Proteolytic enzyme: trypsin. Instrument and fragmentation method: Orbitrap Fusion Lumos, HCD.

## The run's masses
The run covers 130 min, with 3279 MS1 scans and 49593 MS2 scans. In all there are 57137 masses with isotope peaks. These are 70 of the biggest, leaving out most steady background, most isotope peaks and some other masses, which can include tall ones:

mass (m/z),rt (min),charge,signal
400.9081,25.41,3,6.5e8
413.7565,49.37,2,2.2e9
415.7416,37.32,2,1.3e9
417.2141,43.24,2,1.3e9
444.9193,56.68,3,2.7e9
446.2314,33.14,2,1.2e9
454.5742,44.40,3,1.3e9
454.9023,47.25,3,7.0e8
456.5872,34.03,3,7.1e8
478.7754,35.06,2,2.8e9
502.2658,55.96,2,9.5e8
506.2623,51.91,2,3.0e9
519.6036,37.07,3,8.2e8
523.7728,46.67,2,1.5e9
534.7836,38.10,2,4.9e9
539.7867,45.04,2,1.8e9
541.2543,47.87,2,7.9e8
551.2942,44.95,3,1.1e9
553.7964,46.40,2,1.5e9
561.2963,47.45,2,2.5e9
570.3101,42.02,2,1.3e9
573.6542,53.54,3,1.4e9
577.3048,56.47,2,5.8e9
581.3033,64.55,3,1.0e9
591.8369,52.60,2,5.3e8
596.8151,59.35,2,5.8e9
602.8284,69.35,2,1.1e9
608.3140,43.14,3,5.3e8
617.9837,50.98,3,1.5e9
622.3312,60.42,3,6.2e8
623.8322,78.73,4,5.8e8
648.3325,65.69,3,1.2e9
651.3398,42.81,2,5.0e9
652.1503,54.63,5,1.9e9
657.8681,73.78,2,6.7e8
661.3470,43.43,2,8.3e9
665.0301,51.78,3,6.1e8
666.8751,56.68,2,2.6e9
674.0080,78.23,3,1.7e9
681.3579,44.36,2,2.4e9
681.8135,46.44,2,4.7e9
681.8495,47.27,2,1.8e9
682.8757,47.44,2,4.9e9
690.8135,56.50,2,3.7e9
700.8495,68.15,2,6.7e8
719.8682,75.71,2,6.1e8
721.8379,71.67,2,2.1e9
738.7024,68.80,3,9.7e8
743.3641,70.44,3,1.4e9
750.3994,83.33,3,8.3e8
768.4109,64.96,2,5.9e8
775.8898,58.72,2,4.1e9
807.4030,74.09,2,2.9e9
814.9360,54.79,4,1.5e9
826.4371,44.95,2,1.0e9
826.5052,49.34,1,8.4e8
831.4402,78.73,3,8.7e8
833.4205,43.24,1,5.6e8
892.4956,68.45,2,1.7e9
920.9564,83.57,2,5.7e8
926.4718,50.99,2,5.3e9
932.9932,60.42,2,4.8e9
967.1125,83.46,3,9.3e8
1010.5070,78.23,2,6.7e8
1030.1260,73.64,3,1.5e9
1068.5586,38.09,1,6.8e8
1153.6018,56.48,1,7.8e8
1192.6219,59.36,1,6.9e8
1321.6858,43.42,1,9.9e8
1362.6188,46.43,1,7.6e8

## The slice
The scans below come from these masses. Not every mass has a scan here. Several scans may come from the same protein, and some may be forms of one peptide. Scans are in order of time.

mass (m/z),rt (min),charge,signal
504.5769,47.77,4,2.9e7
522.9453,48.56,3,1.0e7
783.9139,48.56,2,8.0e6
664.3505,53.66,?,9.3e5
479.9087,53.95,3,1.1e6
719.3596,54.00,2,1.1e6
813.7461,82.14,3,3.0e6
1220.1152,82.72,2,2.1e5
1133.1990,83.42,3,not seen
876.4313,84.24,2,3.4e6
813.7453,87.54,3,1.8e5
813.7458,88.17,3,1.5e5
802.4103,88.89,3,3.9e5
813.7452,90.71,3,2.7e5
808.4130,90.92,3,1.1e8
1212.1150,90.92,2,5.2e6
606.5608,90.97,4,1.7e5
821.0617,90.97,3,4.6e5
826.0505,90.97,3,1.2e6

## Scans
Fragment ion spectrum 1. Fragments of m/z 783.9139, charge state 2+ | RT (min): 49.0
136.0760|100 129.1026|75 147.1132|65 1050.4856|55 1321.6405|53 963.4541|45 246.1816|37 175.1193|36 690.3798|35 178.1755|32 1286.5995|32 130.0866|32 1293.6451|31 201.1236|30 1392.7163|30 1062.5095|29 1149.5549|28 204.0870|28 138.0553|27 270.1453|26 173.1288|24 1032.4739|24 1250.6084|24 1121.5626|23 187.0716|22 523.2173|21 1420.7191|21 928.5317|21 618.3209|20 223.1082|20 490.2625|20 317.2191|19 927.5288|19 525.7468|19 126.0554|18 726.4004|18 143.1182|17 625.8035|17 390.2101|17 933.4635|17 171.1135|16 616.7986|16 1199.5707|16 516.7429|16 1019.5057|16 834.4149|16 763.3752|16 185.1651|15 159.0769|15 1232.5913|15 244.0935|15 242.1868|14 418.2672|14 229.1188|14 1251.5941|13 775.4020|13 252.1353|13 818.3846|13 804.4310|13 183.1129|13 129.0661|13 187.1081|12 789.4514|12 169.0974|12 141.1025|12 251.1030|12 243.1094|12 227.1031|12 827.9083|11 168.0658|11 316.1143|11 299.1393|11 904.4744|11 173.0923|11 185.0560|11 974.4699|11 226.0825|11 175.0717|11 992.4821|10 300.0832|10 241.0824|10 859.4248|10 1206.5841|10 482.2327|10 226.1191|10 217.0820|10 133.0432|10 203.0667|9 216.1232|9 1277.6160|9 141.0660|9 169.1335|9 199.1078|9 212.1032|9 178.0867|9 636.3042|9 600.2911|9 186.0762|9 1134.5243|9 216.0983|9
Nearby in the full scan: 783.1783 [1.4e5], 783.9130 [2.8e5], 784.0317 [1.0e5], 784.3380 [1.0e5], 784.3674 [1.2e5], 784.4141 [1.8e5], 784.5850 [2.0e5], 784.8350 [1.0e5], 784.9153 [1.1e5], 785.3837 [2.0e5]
Putative peptide: DLNRYTAESVTAVK (99%)
Explained peaks: 136.0760 is imm Y, 129.1026 is y1-H2O, 147.1132 is y1, 1050.4856 is b9, 1321.6405 is b12, 963.4541 is b8, 246.1816 is y2, 130.0866 is y1-NH3, 1293.6451 is a12, 201.1236 is a2, 1392.7163 is a13, 1149.5549 is b10, 1032.4739 is b9-H2O, 1250.6084 is b11, 1121.5626 is a10, 1420.7191 is b13, 317.2191 is y3, 525.7468 is b9++, 726.4004 is y13++, 625.8035 is b11++, 616.7986 is b11-H2O++, 516.7429 is b9-H2O++, 834.4149 is b7, 763.3752 is b6, 1232.5913 is b11-H2O, 418.2672 is y4, 229.1188 is b2, 775.4020 is prec-NH3++, 482.2327 is b8++

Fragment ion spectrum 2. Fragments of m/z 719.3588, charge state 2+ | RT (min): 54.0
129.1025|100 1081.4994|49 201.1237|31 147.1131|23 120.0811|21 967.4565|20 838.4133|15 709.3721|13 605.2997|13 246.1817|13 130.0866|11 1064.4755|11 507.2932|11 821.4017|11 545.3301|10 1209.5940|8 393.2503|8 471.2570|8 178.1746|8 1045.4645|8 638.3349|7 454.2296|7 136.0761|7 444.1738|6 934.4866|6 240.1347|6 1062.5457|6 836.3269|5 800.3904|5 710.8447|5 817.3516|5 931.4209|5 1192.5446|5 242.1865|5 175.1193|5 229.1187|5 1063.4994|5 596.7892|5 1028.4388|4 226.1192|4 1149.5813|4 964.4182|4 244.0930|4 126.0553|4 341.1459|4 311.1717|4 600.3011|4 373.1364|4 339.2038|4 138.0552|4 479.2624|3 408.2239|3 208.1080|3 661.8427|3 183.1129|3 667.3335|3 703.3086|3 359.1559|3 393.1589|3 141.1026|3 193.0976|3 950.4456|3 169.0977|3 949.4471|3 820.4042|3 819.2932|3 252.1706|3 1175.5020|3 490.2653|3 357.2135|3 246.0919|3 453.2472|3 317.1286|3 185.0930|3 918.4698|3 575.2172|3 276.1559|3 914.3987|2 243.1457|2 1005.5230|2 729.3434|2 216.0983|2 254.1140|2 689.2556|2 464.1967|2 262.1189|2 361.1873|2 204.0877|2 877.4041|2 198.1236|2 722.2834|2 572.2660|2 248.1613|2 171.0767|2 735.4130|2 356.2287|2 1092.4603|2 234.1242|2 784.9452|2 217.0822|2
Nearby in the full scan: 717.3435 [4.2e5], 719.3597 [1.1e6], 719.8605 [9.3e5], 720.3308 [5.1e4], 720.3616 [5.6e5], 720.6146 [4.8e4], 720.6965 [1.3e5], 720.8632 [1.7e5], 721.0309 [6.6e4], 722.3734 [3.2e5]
Putative peptide: DLKNEEAMNFVK (99%)
Explained peaks: 129.1025 is y1-H2O, 1081.4994 is y9, 201.1237 is a2, 147.1131 is y1, 120.0811 is imm F, 967.4565 is y8, 838.4133 is y7, 709.3721 is y6, 605.2997 is y10++, 246.1817 is y2, 130.0866 is y1-NH3, 1064.4755 is y9-NH3, 507.2932 is y4, 1209.5940 is y10, 393.2503 is y3, 471.2570 is b4, 1045.4645 is b9, 638.3349 is y5, 454.2296 is b4-NH3, 444.1738 is NEEA internal, 710.8447 is prec-NH3++, 931.4209 is b8, 242.1865 is LK internal, 229.1187 is b2, 1063.4994 is y9-H2O, 596.7892 is y10-NH3++, 1028.4388 is b9-NH3, 244.0930 is NE internal, 600.3011 is b5, 373.1364 is NEE internal, 339.2038 is b3-H2O, 661.8427 is y11++, 393.1589 is MNF internal, 950.4456 is y8-H2O iso1, 949.4471 is y8-H2O, 820.4042 is y7-H2O, 1175.5020 is b10-NH3, 490.2653 is y4-NH3, 357.2135 is b3, 246.0919 is MN internal, 453.2472 is b4-H2O, 317.1286 is AMN internal, 914.3987 is b8-NH3, 243.1457 is KN internal, 729.3434 is b6, 216.0983 is NE-CO internal, 464.1967 is AMNF internal, 262.1189 is NF internal, 361.1873 is NFV internal, 356.2287 is LKN internal, 234.1242 is NF-CO internal

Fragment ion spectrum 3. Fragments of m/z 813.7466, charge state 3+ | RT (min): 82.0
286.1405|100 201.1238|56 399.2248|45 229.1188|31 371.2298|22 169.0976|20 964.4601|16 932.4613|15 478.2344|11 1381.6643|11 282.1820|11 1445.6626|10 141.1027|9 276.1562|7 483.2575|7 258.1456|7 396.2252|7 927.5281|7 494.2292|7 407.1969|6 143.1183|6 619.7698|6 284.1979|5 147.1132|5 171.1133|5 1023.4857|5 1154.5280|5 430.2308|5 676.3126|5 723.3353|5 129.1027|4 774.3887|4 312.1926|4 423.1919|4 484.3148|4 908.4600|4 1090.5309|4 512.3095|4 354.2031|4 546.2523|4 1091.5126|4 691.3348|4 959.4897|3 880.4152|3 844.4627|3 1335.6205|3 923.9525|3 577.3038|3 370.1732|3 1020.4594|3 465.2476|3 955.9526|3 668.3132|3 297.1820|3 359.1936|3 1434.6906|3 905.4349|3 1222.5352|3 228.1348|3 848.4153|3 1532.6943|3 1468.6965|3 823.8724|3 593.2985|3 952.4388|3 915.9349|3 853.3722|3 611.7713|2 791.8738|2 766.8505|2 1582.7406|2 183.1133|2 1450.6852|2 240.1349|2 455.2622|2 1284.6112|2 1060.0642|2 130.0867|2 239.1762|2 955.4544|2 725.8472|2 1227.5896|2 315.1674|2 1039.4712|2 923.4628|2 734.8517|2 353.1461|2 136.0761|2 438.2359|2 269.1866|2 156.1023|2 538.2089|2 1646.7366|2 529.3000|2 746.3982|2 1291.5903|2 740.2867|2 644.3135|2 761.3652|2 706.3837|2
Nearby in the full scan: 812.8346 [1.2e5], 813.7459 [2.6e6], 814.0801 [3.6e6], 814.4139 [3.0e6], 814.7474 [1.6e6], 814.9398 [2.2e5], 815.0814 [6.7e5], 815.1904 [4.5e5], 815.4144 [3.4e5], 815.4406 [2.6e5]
Putative peptide: DIGLIPAINSPGHMDAMLVAM(+15.99)EK (85%) / DIGLIPAINSPGHMDAM(+15.99)LVAMEK (15%)
Too few site-determining ions to place the modification firmly.
Explained peaks under the best match: 286.1405 is b3, 201.1238 is a2, 399.2248 is b4, 229.1188 is b2, 371.2298 is a4, 169.0976 is PA internal, 964.4601 is y18++, 932.4613 is y18-CH4SO++, 1381.6643 is y13-CH4SO, 282.1820 is IPA internal, 1445.6626 is y13, 141.1027 is PA-CO internal, 276.1562 is y2, 483.2575 is PAINS internal, 258.1456 is a3, 396.2252 is PAIN internal, 494.2292 is y4, 143.1183 is IG-CO internal, 284.1979 is IGL internal, 147.1132 is y1, 171.1133 is IG internal, 1023.4857 is y9, 1154.5280 is y10, 430.2308 is y4-CH4SO, 723.3353 is y13++, 129.1027 is y1-H2O, 423.1919 is y3, 484.3148 is a5, 908.4600 is y8, 1090.5309 is y10-CH4SO, 512.3095 is b5, 691.3348 is y13-CH4SO++, 959.4897 is y9-CH4SO, 880.4152 is y16++, 844.4627 is y8-CH4SO, 955.9526 is y18-NH3++, 359.1936 is y3-CH4SO, 228.1348 is IN internal, 848.4153 is y16-CH4SO++, 1532.6943 is y14, 1468.6965 is y14-CH4SO, 823.8724 is y15++, 593.2985 is y5, 915.9349 is y17++, 791.8738 is y15-CH4SO++, 766.8505 is y14++, 1582.7406 is y15-CH4SO, 1284.6112 is y12-CH4SO, 130.0867 is y1-NH3, 955.4544 is y18-H2O++, 1227.5896 is y11-CH4SO, 315.1674 is INS internal, 734.8517 is y14-CH4SO++, 538.2089 is PGHMD internal, 1646.7366 is y15, 529.3000 is y5-CH4SO, 1291.5903 is y11, 706.3837 is y6

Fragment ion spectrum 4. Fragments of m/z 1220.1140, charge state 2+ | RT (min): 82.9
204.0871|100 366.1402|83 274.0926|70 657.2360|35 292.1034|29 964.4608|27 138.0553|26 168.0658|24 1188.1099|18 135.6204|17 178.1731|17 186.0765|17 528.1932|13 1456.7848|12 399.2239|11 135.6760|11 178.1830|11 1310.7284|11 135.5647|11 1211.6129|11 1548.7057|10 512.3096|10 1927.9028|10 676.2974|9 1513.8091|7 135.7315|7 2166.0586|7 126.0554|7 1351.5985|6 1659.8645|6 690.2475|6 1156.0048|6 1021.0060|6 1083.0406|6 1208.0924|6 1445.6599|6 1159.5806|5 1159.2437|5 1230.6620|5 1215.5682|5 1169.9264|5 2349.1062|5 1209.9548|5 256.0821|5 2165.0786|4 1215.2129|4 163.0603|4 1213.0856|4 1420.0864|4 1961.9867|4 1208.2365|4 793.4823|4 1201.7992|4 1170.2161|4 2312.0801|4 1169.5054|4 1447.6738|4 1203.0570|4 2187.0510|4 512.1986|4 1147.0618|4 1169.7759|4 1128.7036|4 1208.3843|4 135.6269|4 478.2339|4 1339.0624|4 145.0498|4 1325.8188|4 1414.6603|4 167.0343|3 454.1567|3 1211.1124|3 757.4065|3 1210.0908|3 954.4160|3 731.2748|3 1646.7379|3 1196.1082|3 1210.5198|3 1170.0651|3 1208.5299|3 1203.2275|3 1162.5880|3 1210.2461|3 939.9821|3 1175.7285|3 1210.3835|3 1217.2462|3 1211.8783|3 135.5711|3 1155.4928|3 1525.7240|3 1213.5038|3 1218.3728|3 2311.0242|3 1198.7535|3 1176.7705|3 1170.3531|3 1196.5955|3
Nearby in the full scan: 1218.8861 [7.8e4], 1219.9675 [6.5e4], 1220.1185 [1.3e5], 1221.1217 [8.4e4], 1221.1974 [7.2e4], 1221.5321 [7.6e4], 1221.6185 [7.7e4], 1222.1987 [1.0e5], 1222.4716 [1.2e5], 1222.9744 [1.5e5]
Putative peptide: DIGLIPAINSPGHM(+15.99)DAMLVAMEK (45%) / DIGLIPAINSPGHMDAM(+15.99)LVAMEK (40%)
Too few site-determining ions to place the modification firmly.
Explained peaks under the best match: 964.4608 is y18++, 1188.1099 is prec-CH4SO++, 399.2239 is b4, 512.3096 is b5, 1927.9028 is y18, 1021.0060 is y19++, 1445.6599 is y13, 1961.9867 is b19, 793.4823 is b8, 1147.0618 is b22++, 478.2339 is y4, 1211.1124 is prec-H2O++, 1646.7379 is y15, 1162.5880 is y22++

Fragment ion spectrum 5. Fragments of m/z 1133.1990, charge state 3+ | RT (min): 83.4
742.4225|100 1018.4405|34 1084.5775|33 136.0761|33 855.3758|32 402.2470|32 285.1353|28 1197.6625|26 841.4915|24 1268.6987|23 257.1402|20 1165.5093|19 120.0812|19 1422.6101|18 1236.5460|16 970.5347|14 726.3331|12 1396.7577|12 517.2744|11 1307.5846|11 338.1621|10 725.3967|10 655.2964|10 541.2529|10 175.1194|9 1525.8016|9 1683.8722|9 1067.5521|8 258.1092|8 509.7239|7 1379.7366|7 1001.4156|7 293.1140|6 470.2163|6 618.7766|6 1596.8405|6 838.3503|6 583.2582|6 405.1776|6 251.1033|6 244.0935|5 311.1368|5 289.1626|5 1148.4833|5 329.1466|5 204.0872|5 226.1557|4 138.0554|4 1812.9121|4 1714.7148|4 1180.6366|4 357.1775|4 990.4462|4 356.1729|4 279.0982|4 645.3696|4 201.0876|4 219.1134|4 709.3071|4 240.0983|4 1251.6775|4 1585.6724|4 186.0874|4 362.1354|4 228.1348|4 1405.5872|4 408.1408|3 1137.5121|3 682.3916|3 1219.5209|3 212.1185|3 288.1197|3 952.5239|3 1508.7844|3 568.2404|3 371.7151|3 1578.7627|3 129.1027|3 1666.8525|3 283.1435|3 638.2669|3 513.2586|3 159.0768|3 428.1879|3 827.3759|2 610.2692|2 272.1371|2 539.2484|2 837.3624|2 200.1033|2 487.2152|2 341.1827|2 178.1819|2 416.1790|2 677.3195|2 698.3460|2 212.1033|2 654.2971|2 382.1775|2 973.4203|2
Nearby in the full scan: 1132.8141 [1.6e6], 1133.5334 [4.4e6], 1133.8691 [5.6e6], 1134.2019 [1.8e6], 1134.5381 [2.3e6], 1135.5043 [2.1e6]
Putative peptide: HFANANAEYFAADYESAEQALNEVPKDLNR (99%)
Explained peaks: 742.4225 is y6, 1018.4405 is b9, 1084.5775 is y9, 136.0761 is imm Y, 855.3758 is b8, 402.2470 is y3, 285.1353 is b2, 1197.6625 is y10, 841.4915 is y7, 1268.6987 is y11, 257.1402 is a2, 1165.5093 is b10, 120.0812 is imm F, 1422.6101 is b13, 1236.5460 is b11, 970.5347 is y8, 726.3331 is b7, 1396.7577 is y12, 517.2744 is y4, 1307.5846 is b12, 338.1621 is b3-H2O, 725.3967 is y6-NH3, 655.2964 is b6, 541.2529 is b5, 175.1194 is y1, 1525.8016 is y13, 1683.8722 is y15, 1067.5521 is y9-NH3, 258.1092 is EQ internal, 509.7239 is b9++, 1379.7366 is y12-NH3, 1001.4156 is b18++, 293.1140 is EY internal, 470.2163 is b4, 618.7766 is b11++, 1596.8405 is y14, 838.3503 is b8-NH3, 583.2582 is b10++, 405.1776 is FAAD internal, 251.1033 is DY-CO internal, 244.0935 is NE internal, 311.1368 is AEQ-H2O internal, 289.1626 is y2, 1148.4833 is b10-NH3, 329.1466 is AEQ internal, 226.1557 is PK internal, 1812.9121 is y16, 1714.7148 is b15, 1180.6366 is y10-NH3, 357.1775 is LNE internal, 990.4462 is a9, 356.1729 is b3, 279.0982 is DY internal, 645.3696 is y5, 201.0876 is AE internal, 219.1134 is FA internal, 709.3071 is b7-NH3, 240.0983 is EQ-H2O internal, 1251.6775 is y11-NH3, 1585.6724 is b14, 186.0874 is AN internal, 228.1348 is LN internal, 1405.5872 is b13-NH3, 408.1408 is DYE internal, 1137.5121 is a10, 1219.5209 is b11-NH3, 288.1197 is ESA internal, 952.5239 is y8-H2O, 1508.7844 is y13-NH3, 371.7151 is y6++, 1666.8525 is y15-NH3, 638.2669 is b6-NH3, 513.2586 is a5, 159.0768 is SA internal, 428.1879 is b8++, 827.3759 is a8, 610.2692 is b11-NH3++, 272.1371 is y2-NH3, 837.3624 is b8-H2O, 200.1033 is QA internal, 341.1827 is PKD internal, 416.1790 is SAEQ internal, 654.2971 is b12++, 382.1775 is YFA internal

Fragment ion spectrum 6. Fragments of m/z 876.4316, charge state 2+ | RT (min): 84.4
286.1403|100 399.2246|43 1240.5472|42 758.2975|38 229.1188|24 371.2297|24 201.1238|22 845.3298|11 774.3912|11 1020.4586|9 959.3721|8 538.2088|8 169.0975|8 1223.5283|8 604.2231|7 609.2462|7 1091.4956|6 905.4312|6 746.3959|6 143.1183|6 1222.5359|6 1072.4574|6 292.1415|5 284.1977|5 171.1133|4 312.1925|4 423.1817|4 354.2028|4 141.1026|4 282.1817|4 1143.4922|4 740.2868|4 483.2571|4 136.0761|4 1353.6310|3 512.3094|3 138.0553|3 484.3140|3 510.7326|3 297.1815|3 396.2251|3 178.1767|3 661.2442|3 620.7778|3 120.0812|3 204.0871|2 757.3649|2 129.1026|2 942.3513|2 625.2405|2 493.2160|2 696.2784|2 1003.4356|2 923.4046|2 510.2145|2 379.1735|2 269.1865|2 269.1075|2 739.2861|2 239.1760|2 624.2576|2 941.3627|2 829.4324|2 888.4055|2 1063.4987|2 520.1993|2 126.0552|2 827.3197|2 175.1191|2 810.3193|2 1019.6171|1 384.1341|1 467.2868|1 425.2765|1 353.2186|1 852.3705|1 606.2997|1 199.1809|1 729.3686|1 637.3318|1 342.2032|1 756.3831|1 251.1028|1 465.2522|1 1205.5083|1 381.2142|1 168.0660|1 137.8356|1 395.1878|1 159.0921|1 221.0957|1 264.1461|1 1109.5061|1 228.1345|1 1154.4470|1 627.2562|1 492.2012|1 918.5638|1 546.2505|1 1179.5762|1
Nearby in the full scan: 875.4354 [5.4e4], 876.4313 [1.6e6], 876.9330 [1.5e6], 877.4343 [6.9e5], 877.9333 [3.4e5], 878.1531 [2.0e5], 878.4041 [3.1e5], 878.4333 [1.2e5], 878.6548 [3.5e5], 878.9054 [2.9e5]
Relative to scan 3, this peptide measures about 687.37 Da lighter. Shared peaks include scan 3's b2, b3, b4 and b5. Shifted by that mass: that scan's y8 to 221.0957 (y2 here), y11 to 604.2231 (y5 here), y13 to 758.2975 (y7 here), y14 to 845.3298 (y8 here), y15 to 959.3721 (y9 here).
Putative peptide: DIGLIPAINSPGHMDAM (99%)
Explained peaks: 286.1403 is b3, 399.2246 is b4, 1240.5472 is y12, 758.2975 is y7, 229.1188 is b2, 371.2297 is a4, 201.1238 is a2, 845.3298 is y8, 959.3721 is y9, 538.2088 is PGHMD internal, 169.0975 is PA internal, 1223.5283 is y12-NH3, 604.2231 is y5, 609.2462 is PGHMDA internal, 143.1183 is IG-CO internal, 1222.5359 is y12-H2O, 1072.4574 is y10, 292.1415 is PGH internal, 284.1977 is IGL internal, 171.1133 is IG internal, 423.1817 is PGHM internal, 141.1026 is PA-CO internal, 282.1817 is IPA internal, 1143.4922 is y11, 740.2868 is y7-H2O, 483.2571 is PAINS internal, 1353.6310 is y13, 512.3094 is b5, 484.3140 is a5, 396.2251 is PAIN internal, 661.2442 is y6, 620.7778 is y12++, 942.3513 is y9-NH3, 379.1735 is SPGH internal, 269.1075 is HM internal, 941.3627 is y9-H2O, 827.3197 is y8-H2O, 384.1341 is HMD internal, 381.2142 is b4-H2O, 221.0957 is y2, 228.1345 is IN internal

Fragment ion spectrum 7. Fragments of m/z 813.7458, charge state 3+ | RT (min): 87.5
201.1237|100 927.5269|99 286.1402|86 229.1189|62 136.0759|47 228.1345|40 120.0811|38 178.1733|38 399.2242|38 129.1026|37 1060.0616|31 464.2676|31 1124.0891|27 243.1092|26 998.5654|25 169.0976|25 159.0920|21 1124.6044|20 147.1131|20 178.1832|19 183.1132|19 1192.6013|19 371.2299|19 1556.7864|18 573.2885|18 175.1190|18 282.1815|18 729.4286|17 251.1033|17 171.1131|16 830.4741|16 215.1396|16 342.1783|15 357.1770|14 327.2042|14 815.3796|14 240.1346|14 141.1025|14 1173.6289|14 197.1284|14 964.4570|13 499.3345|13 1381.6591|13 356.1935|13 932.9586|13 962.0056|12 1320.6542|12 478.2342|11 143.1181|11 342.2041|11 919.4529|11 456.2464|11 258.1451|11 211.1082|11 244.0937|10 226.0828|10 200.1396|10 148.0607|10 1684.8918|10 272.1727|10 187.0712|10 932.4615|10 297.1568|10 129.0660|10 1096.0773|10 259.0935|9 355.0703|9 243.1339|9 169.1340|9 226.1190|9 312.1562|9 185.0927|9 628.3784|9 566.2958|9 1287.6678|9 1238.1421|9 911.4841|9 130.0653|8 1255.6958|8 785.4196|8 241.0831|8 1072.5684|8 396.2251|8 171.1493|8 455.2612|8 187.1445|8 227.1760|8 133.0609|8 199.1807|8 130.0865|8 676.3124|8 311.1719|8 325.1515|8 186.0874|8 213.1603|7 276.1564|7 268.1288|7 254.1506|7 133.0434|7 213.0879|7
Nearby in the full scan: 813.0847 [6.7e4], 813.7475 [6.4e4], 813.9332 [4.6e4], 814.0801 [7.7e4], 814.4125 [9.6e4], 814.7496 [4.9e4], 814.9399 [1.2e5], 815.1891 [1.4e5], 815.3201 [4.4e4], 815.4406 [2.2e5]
Putative peptide: DIGLIPAINSPGHMDAM(+15.99)LVAMEK (50%) / DIGLIPAINSPGHM(+15.99)DAMLVAMEK (40%)
Too few site-determining ions to place the modification firmly.
Explained peaks under the best match: 201.1237 is a2, 286.1402 is b3, 229.1189 is b2, 399.2242 is b4, 129.1026 is y1-H2O, 147.1131 is y1, 371.2299 is a4, 282.1815 is IPA internal, 964.4570 is y18++, 1381.6591 is y13-CH4SO, 932.9586 is y18-CH4SO++ iso1, 478.2342 is y4, 258.1451 is a3, 211.1082 is b2-H2O, 932.4615 is y18-CH4SO++, 396.2251 is PAIN internal, 130.0865 is y1-NH3, 276.1564 is y2, 268.1288 is b3-H2O

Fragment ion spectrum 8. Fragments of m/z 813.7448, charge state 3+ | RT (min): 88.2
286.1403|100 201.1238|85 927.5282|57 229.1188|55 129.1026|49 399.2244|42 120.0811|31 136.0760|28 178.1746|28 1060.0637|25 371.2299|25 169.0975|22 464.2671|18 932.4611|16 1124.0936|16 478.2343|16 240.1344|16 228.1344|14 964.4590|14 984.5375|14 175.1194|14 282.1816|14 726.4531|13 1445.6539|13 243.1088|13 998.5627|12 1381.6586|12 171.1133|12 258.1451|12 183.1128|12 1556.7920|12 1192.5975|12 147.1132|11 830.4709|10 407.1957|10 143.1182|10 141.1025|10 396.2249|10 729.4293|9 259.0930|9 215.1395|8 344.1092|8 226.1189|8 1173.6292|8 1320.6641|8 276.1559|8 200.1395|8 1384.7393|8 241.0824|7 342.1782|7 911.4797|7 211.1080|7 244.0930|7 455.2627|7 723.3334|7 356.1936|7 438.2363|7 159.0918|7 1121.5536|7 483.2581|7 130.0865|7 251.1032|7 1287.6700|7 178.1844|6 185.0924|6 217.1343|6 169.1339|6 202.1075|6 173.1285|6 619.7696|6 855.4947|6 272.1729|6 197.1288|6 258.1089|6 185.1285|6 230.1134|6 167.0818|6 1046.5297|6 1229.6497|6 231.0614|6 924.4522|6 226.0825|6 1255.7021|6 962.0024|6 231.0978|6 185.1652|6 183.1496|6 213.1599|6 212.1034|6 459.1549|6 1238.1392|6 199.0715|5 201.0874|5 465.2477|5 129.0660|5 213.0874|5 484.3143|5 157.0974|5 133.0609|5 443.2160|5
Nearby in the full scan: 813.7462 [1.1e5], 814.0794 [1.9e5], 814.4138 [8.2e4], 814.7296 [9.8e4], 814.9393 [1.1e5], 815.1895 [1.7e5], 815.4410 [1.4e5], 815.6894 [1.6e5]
Putative peptide: DIGLIPAINSPGHMDAM(+15.99)LVAMEK (45%) / DIGLIPAINSPGHM(+15.99)DAMLVAMEK (40%)
Too few site-determining ions to place the modification firmly.
Explained peaks under the best match: 286.1403 is b3, 201.1238 is a2, 229.1188 is b2, 129.1026 is y1-H2O, 399.2244 is b4, 371.2299 is a4, 932.4611 is y18-CH4SO++, 478.2343 is y4, 964.4590 is y18++, 282.1816 is IPA internal, 1445.6539 is y13, 1381.6586 is y13-CH4SO, 258.1451 is a3, 147.1132 is y1, 407.1957 is y3, 396.2249 is PAIN internal, 276.1559 is y2, 211.1080 is b2-H2O, 723.3334 is y13++, 483.2581 is PAINS internal, 130.0865 is y1-NH3

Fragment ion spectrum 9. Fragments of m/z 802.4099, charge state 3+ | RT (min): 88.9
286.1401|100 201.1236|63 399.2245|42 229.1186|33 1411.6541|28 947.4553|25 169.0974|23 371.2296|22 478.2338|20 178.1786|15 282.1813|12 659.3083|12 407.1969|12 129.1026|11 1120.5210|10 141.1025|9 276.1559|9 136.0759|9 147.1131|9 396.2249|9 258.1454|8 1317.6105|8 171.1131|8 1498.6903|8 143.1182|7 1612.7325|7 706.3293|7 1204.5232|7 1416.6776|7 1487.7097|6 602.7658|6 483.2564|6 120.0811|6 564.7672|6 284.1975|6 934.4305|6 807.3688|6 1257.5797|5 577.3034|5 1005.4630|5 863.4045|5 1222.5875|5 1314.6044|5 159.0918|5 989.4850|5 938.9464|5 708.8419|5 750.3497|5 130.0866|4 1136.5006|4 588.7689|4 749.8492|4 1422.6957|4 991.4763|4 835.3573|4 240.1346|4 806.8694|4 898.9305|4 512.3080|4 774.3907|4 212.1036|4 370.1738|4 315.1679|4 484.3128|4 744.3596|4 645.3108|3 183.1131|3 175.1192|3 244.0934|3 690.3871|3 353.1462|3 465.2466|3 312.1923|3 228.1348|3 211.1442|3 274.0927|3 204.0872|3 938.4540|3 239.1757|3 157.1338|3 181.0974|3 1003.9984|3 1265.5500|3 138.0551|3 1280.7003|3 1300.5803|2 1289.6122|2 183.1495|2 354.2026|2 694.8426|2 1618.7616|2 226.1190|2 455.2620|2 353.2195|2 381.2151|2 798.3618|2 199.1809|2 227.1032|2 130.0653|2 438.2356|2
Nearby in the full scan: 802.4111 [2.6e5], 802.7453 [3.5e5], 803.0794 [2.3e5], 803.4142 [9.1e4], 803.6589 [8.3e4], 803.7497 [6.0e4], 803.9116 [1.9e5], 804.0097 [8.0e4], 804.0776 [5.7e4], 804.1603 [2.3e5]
Against scan 3, the neutral mass is about 34.01 Da lighter. The peaks in common include scan 3's b2, b3, b4, b5, y1 and y2. Moved by the same mass, divided by the ion's charge: scan 3's y9 to 989.4850, y10 to 1120.5210, y11 to 1257.5797, y13 to 1411.6541, y13++ to 706.3293.
Putative peptide: DIGLIPAINSPGHMD(-18.01)AMLVAMEK (80%) / something unlisted (20%)
Explained peaks: 286.1401 is b3, 201.1236 is a2, 399.2245 is b4, 229.1186 is b2, 1411.6541 is y13, 947.4553 is y18++, 169.0974 is PA internal, 371.2296 is a4, 478.2338 is y4, 282.1813 is IPA internal, 407.1969 is y3, 129.1026 is y1-H2O, 1120.5210 is y10, 141.1025 is PA-CO internal, 276.1559 is y2, 147.1131 is y1, 396.2249 is PAIN internal, 258.1454 is a3, 171.1131 is IG internal, 1498.6903 is y14, 143.1182 is IG-CO internal, 1612.7325 is y15, 706.3293 is y13++, 483.2564 is PAINS internal, 284.1975 is IGL internal, 807.3688 is y15++ iso1, 1257.5797 is y11, 577.3034 is y5, 863.4045 is y16++, 1314.6044 is y12, 989.4850 is y9, 938.9464 is y18-NH3++, 750.3497 is y14++ iso1, 130.0866 is y1-NH3, 749.8492 is y14++, 806.8694 is y15++, 898.9305 is y17++, 512.3080 is b5, 315.1679 is INS internal, 484.3128 is a5, 690.3871 is y6, 228.1348 is IN internal, 211.1442 is IP internal, 938.4540 is y18-H2O++, 1003.9984 is y19++, 183.1495 is IP-CO internal, 381.2151 is b4-H2O, 798.3618 is y15-NH3++

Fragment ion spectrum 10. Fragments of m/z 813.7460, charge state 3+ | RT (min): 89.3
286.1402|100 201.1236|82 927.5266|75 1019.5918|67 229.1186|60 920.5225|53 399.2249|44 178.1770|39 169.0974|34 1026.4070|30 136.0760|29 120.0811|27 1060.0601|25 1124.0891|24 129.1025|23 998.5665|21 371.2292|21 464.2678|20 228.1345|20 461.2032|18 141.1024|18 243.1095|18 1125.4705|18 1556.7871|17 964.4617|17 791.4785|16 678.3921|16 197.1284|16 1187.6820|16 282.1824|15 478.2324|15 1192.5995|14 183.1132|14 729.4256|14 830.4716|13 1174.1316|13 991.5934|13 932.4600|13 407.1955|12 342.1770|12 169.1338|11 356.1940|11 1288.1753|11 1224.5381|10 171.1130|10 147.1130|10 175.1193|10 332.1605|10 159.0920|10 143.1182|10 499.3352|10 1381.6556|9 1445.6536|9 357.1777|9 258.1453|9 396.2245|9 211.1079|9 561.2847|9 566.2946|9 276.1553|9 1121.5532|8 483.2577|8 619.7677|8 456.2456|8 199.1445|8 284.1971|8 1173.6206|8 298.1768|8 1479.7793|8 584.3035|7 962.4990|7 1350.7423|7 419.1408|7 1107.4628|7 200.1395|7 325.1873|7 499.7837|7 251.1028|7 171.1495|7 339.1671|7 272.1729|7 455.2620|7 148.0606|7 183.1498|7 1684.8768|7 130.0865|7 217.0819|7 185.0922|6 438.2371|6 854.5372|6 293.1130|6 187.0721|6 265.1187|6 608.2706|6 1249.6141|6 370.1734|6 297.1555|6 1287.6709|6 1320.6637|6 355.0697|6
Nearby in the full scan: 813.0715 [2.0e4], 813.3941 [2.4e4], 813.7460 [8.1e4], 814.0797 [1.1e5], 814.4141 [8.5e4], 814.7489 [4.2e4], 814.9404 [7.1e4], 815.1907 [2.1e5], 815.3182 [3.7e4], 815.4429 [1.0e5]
Putative peptide: DIGLIPAINSPGHMDAM(+15.99)LVAMEK (45%) / DIGLIPAINSPGHM(+15.99)DAMLVAMEK (40%)
Too few site-determining ions to place the modification firmly.
Explained peaks under the best match: 286.1402 is b3, 201.1236 is a2, 229.1186 is b2, 399.2249 is b4, 129.1025 is y1-H2O, 371.2292 is a4, 461.2032 is y4-NH3, 964.4617 is y18++, 282.1824 is IPA internal, 478.2324 is y4, 932.4600 is y18-CH4SO++, 407.1955 is y3, 147.1130 is y1, 1381.6556 is y13-CH4SO, 1445.6536 is y13, 258.1453 is a3, 396.2245 is PAIN internal, 211.1079 is b2-H2O, 276.1553 is y2, 483.2577 is PAINS internal, 284.1971 is IGL internal, 130.0865 is y1-NH3

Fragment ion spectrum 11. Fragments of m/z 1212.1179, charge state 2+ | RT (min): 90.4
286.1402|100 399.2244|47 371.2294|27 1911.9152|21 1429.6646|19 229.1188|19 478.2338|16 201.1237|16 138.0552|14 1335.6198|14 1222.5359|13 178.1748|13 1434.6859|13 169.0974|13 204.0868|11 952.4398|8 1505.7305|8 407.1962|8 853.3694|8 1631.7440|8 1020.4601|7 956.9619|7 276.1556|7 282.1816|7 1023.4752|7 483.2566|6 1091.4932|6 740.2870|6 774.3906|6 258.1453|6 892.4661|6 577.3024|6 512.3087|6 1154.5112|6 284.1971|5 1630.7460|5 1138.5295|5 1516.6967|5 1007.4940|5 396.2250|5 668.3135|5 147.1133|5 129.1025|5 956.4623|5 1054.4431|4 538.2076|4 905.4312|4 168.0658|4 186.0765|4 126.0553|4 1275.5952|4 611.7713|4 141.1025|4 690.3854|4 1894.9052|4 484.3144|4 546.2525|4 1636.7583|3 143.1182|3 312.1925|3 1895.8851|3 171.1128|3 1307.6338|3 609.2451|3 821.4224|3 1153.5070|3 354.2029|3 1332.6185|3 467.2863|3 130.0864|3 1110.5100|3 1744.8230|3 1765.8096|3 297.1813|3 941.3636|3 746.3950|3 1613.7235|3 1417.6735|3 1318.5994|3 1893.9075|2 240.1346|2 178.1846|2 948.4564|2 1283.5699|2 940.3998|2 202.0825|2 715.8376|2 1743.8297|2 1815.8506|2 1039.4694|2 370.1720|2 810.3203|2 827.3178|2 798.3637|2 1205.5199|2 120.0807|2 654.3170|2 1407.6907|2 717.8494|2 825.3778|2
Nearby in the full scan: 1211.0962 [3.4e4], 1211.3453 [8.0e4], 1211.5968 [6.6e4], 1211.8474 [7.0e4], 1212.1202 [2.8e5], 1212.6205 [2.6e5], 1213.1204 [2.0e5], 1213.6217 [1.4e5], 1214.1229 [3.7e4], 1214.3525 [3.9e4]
Compared with scan 3, the neutral mass is about 16.00 Da lighter. Shared peaks include that scan's b2, b3, b4, b5, y1 and y2. Moved by the same mass: that scan's y3 to 407.1962, y4 to 478.2338, y5 to 577.3024, y6 to 690.3854, y8 to 892.4661.
Putative peptide: DIGLIPAINSPGHMDAMLVAMEK (99%)
Explained peaks: 286.1402 is b3, 399.2244 is b4, 371.2294 is a4, 1911.9152 is y18, 1429.6646 is y13, 229.1188 is b2, 478.2338 is y4, 201.1237 is a2, 169.0974 is PA internal, 407.1962 is y3, 1631.7440 is y15 iso1, 956.9619 is y18++ iso1, 276.1556 is y2, 282.1816 is IPA internal, 483.2566 is PAINS internal, 258.1453 is a3, 892.4661 is y8, 577.3024 is y5, 512.3087 is b5, 284.1971 is IGL internal, 1630.7460 is y15, 1138.5295 is y10, 1516.6967 is y14, 1007.4940 is y9, 396.2250 is PAIN internal, 147.1133 is y1, 129.1025 is y1-H2O, 956.4623 is y18++, 538.2076 is PGHMD internal, 1275.5952 is y11, 141.1025 is PA-CO internal, 690.3854 is y6, 1894.9052 is y18-NH3, 484.3144 is a5, 143.1182 is IG-CO internal, 171.1128 is IG internal, 609.2451 is PGHMDA internal, 821.4224 is y7, 1332.6185 is y12, 130.0864 is y1-NH3, 1744.8230 is y16 iso1, 1613.7235 is y15-NH3, 1893.9075 is y18-H2O, 202.0825 is NS internal, 1743.8297 is y16

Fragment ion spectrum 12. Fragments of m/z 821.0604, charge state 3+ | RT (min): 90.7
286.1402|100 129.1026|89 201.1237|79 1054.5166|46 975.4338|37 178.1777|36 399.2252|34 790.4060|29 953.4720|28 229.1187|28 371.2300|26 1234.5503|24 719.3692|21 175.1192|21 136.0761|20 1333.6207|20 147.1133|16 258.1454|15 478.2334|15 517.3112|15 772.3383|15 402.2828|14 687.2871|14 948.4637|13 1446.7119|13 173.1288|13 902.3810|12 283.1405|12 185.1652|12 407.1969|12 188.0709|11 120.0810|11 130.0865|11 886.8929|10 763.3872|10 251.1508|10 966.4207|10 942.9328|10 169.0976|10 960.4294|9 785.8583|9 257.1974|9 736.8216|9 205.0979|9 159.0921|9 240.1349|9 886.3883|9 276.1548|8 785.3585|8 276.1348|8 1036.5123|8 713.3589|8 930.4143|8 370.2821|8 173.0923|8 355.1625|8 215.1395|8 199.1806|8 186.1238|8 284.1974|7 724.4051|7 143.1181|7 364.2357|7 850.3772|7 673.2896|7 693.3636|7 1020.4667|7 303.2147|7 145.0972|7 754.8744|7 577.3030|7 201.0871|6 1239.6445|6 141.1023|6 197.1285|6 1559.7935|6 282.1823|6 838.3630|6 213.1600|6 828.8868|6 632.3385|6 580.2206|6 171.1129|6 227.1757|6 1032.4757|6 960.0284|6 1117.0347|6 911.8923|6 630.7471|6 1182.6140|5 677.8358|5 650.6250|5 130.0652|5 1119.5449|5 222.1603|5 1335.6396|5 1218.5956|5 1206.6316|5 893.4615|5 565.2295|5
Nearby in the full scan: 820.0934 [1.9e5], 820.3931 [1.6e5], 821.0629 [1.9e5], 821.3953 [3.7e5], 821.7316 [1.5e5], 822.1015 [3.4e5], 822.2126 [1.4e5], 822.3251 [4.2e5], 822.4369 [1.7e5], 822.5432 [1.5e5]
Against scan 11, the neutral mass is about 37.94 Da heavier. Recurring here: scan 11's b2, b3, b4, y1, y2, y3, y4 and y5. Shifted by that mass, divided by the ion's charge: that scan's y18++ to 975.4338.
Putative peptide: DIGLIPAINSPGHMDAMLVAMEK with a calcium ion in place of two protons (+37.947 Da); the site is not settled (90%)
Explained peaks: 286.1402 is b3, 129.1026 is y1-H2O, 201.1237 is a2, 975.4338 is y18++, 399.2252 is b4, 229.1187 is b2, 371.2300 is a4, 147.1133 is y1, 258.1454 is a3, 478.2334 is y4, 407.1969 is y3, 130.0865 is y1-NH3, 886.8929 is b17++ iso1, 966.4207 is y18-H2O++, 942.9328 is b18++, 785.8583 is b15++ iso1, 886.3883 is b17++, 276.1548 is y2, 785.3585 is b15++, 284.1974 is IGL internal, 577.3030 is y5, 282.1823 is IPA internal, 1117.0347 is y21++

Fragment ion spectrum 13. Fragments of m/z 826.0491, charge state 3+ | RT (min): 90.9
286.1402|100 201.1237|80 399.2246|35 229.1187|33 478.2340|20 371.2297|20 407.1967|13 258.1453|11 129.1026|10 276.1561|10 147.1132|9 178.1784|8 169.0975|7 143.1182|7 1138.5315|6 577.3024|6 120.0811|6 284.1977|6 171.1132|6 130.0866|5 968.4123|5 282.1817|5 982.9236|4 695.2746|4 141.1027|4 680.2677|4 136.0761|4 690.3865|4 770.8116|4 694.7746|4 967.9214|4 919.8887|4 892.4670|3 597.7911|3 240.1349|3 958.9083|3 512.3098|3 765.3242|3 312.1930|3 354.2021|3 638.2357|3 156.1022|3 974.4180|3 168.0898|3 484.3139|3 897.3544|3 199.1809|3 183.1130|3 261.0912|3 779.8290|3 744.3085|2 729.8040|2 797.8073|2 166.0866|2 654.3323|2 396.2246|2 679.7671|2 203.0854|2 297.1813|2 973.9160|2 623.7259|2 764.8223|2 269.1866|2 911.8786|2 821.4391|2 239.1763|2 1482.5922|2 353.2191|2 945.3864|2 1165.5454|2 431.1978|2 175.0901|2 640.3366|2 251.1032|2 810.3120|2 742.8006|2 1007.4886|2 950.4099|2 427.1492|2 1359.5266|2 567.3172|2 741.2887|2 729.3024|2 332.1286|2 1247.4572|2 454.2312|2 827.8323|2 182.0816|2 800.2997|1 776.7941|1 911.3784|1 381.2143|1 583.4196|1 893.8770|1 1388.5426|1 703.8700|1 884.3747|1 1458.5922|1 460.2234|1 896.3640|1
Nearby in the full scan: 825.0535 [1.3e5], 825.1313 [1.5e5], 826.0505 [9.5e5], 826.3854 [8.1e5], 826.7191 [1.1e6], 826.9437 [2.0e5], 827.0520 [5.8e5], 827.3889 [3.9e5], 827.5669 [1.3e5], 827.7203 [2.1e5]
Putative peptide: unidentified

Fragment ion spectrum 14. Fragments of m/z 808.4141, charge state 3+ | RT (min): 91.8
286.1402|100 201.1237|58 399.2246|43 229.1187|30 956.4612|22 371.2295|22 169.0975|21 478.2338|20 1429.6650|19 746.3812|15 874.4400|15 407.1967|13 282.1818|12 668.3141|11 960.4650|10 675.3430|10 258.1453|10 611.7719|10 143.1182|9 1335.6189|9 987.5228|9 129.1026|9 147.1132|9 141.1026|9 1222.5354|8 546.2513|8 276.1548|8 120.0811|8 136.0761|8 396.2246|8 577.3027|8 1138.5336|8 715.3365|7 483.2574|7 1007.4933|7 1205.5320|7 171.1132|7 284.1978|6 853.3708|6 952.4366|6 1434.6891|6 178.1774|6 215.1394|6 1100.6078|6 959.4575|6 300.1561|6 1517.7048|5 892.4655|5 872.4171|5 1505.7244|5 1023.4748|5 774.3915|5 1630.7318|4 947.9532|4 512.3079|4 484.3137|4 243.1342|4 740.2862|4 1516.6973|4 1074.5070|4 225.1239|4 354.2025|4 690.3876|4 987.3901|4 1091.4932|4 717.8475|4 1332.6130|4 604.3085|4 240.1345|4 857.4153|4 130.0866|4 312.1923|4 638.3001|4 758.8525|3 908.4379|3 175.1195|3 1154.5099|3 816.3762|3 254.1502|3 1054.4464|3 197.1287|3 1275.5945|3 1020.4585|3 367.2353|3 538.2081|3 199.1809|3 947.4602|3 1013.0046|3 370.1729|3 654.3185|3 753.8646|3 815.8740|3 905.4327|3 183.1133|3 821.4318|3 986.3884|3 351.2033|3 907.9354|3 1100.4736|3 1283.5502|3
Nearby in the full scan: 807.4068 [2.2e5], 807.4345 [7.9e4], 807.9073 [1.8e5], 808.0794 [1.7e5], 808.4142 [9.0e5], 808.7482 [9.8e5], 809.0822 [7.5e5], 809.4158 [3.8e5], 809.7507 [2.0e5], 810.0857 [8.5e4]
The same neutral mass as scan 11, at another charge. The peaks in common include that scan's y9, y10, y11, y12, y13, y14, y15 and y18++.
Putative peptide: DIGLIPAINSPGHMDAMLVAMEK (99%)
Explained peaks: 286.1402 is b3, 201.1237 is a2, 399.2246 is b4, 229.1187 is b2, 956.4612 is y18++, 371.2295 is a4, 169.0975 is PA internal, 478.2338 is y4, 1429.6650 is y13, 407.1967 is y3, 282.1818 is IPA internal, 258.1453 is a3, 143.1182 is IG-CO internal, 129.1026 is y1-H2O, 147.1132 is y1, 141.1026 is PA-CO internal, 276.1548 is y2, 396.2246 is PAIN internal, 577.3027 is y5, 1138.5336 is y10, 715.3365 is y13++, 483.2574 is PAINS internal, 1007.4933 is y9, 171.1132 is IG internal, 284.1978 is IGL internal, 1517.7048 is y14 iso1, 892.4655 is y8, 872.4171 is y16++, 1630.7318 is y15, 947.9532 is y18-NH3++, 512.3079 is b5, 484.3137 is a5, 1516.6973 is y14, 690.3876 is y6, 1332.6130 is y12, 130.0866 is y1-NH3, 638.3001 is y11++, 758.8525 is y14++, 908.4379 is y17++ iso1, 816.3762 is y15++ iso1, 1275.5945 is y11, 538.2081 is PGHMD internal, 947.4602 is y18-H2O++, 1013.0046 is y19++, 815.8740 is y15++, 821.4318 is y7, 907.9354 is y17++

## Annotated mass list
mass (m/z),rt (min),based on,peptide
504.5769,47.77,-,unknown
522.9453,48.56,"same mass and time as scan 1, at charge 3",DLNRYTAESVTAVK
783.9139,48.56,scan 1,DLNRYTAESVTAVK
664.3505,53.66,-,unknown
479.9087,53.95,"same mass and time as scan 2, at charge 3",DLKNEEAMNFVK
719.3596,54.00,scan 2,DLKNEEAMNFVK
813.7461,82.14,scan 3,DIGLIPAINSPGHMDAMLVAM(+15.99)EK (site uncertain)
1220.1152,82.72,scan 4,DIGLIPAINSPGHM(+15.99)DAMLVAMEK (site uncertain)
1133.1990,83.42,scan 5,HFANANAEYFAADYESAEQALNEVPKDLNR
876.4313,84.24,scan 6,DIGLIPAINSPGHMDAM
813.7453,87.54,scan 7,DIGLIPAINSPGHMDAM(+15.99)LVAMEK (site uncertain)
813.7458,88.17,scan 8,DIGLIPAINSPGHMDAM(+15.99)LVAMEK (site uncertain)
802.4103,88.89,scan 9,DIGLIPAINSPGHMD(-18.01)AMLVAMEK (uncertain)
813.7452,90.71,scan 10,DIGLIPAINSPGHMDAM(+15.99)LVAMEK (site uncertain)
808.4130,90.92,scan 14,DIGLIPAINSPGHMDAMLVAMEK
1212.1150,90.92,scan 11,DIGLIPAINSPGHMDAMLVAMEK
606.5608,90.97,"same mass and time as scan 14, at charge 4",DIGLIPAINSPGHMDAMLVAMEK
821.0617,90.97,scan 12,"DIGLIPAINSPGHMDAMLVAMEK and a calcium ion in place of two protons (+37.947 Da), position not fixed by the fragments"
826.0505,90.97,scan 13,unknown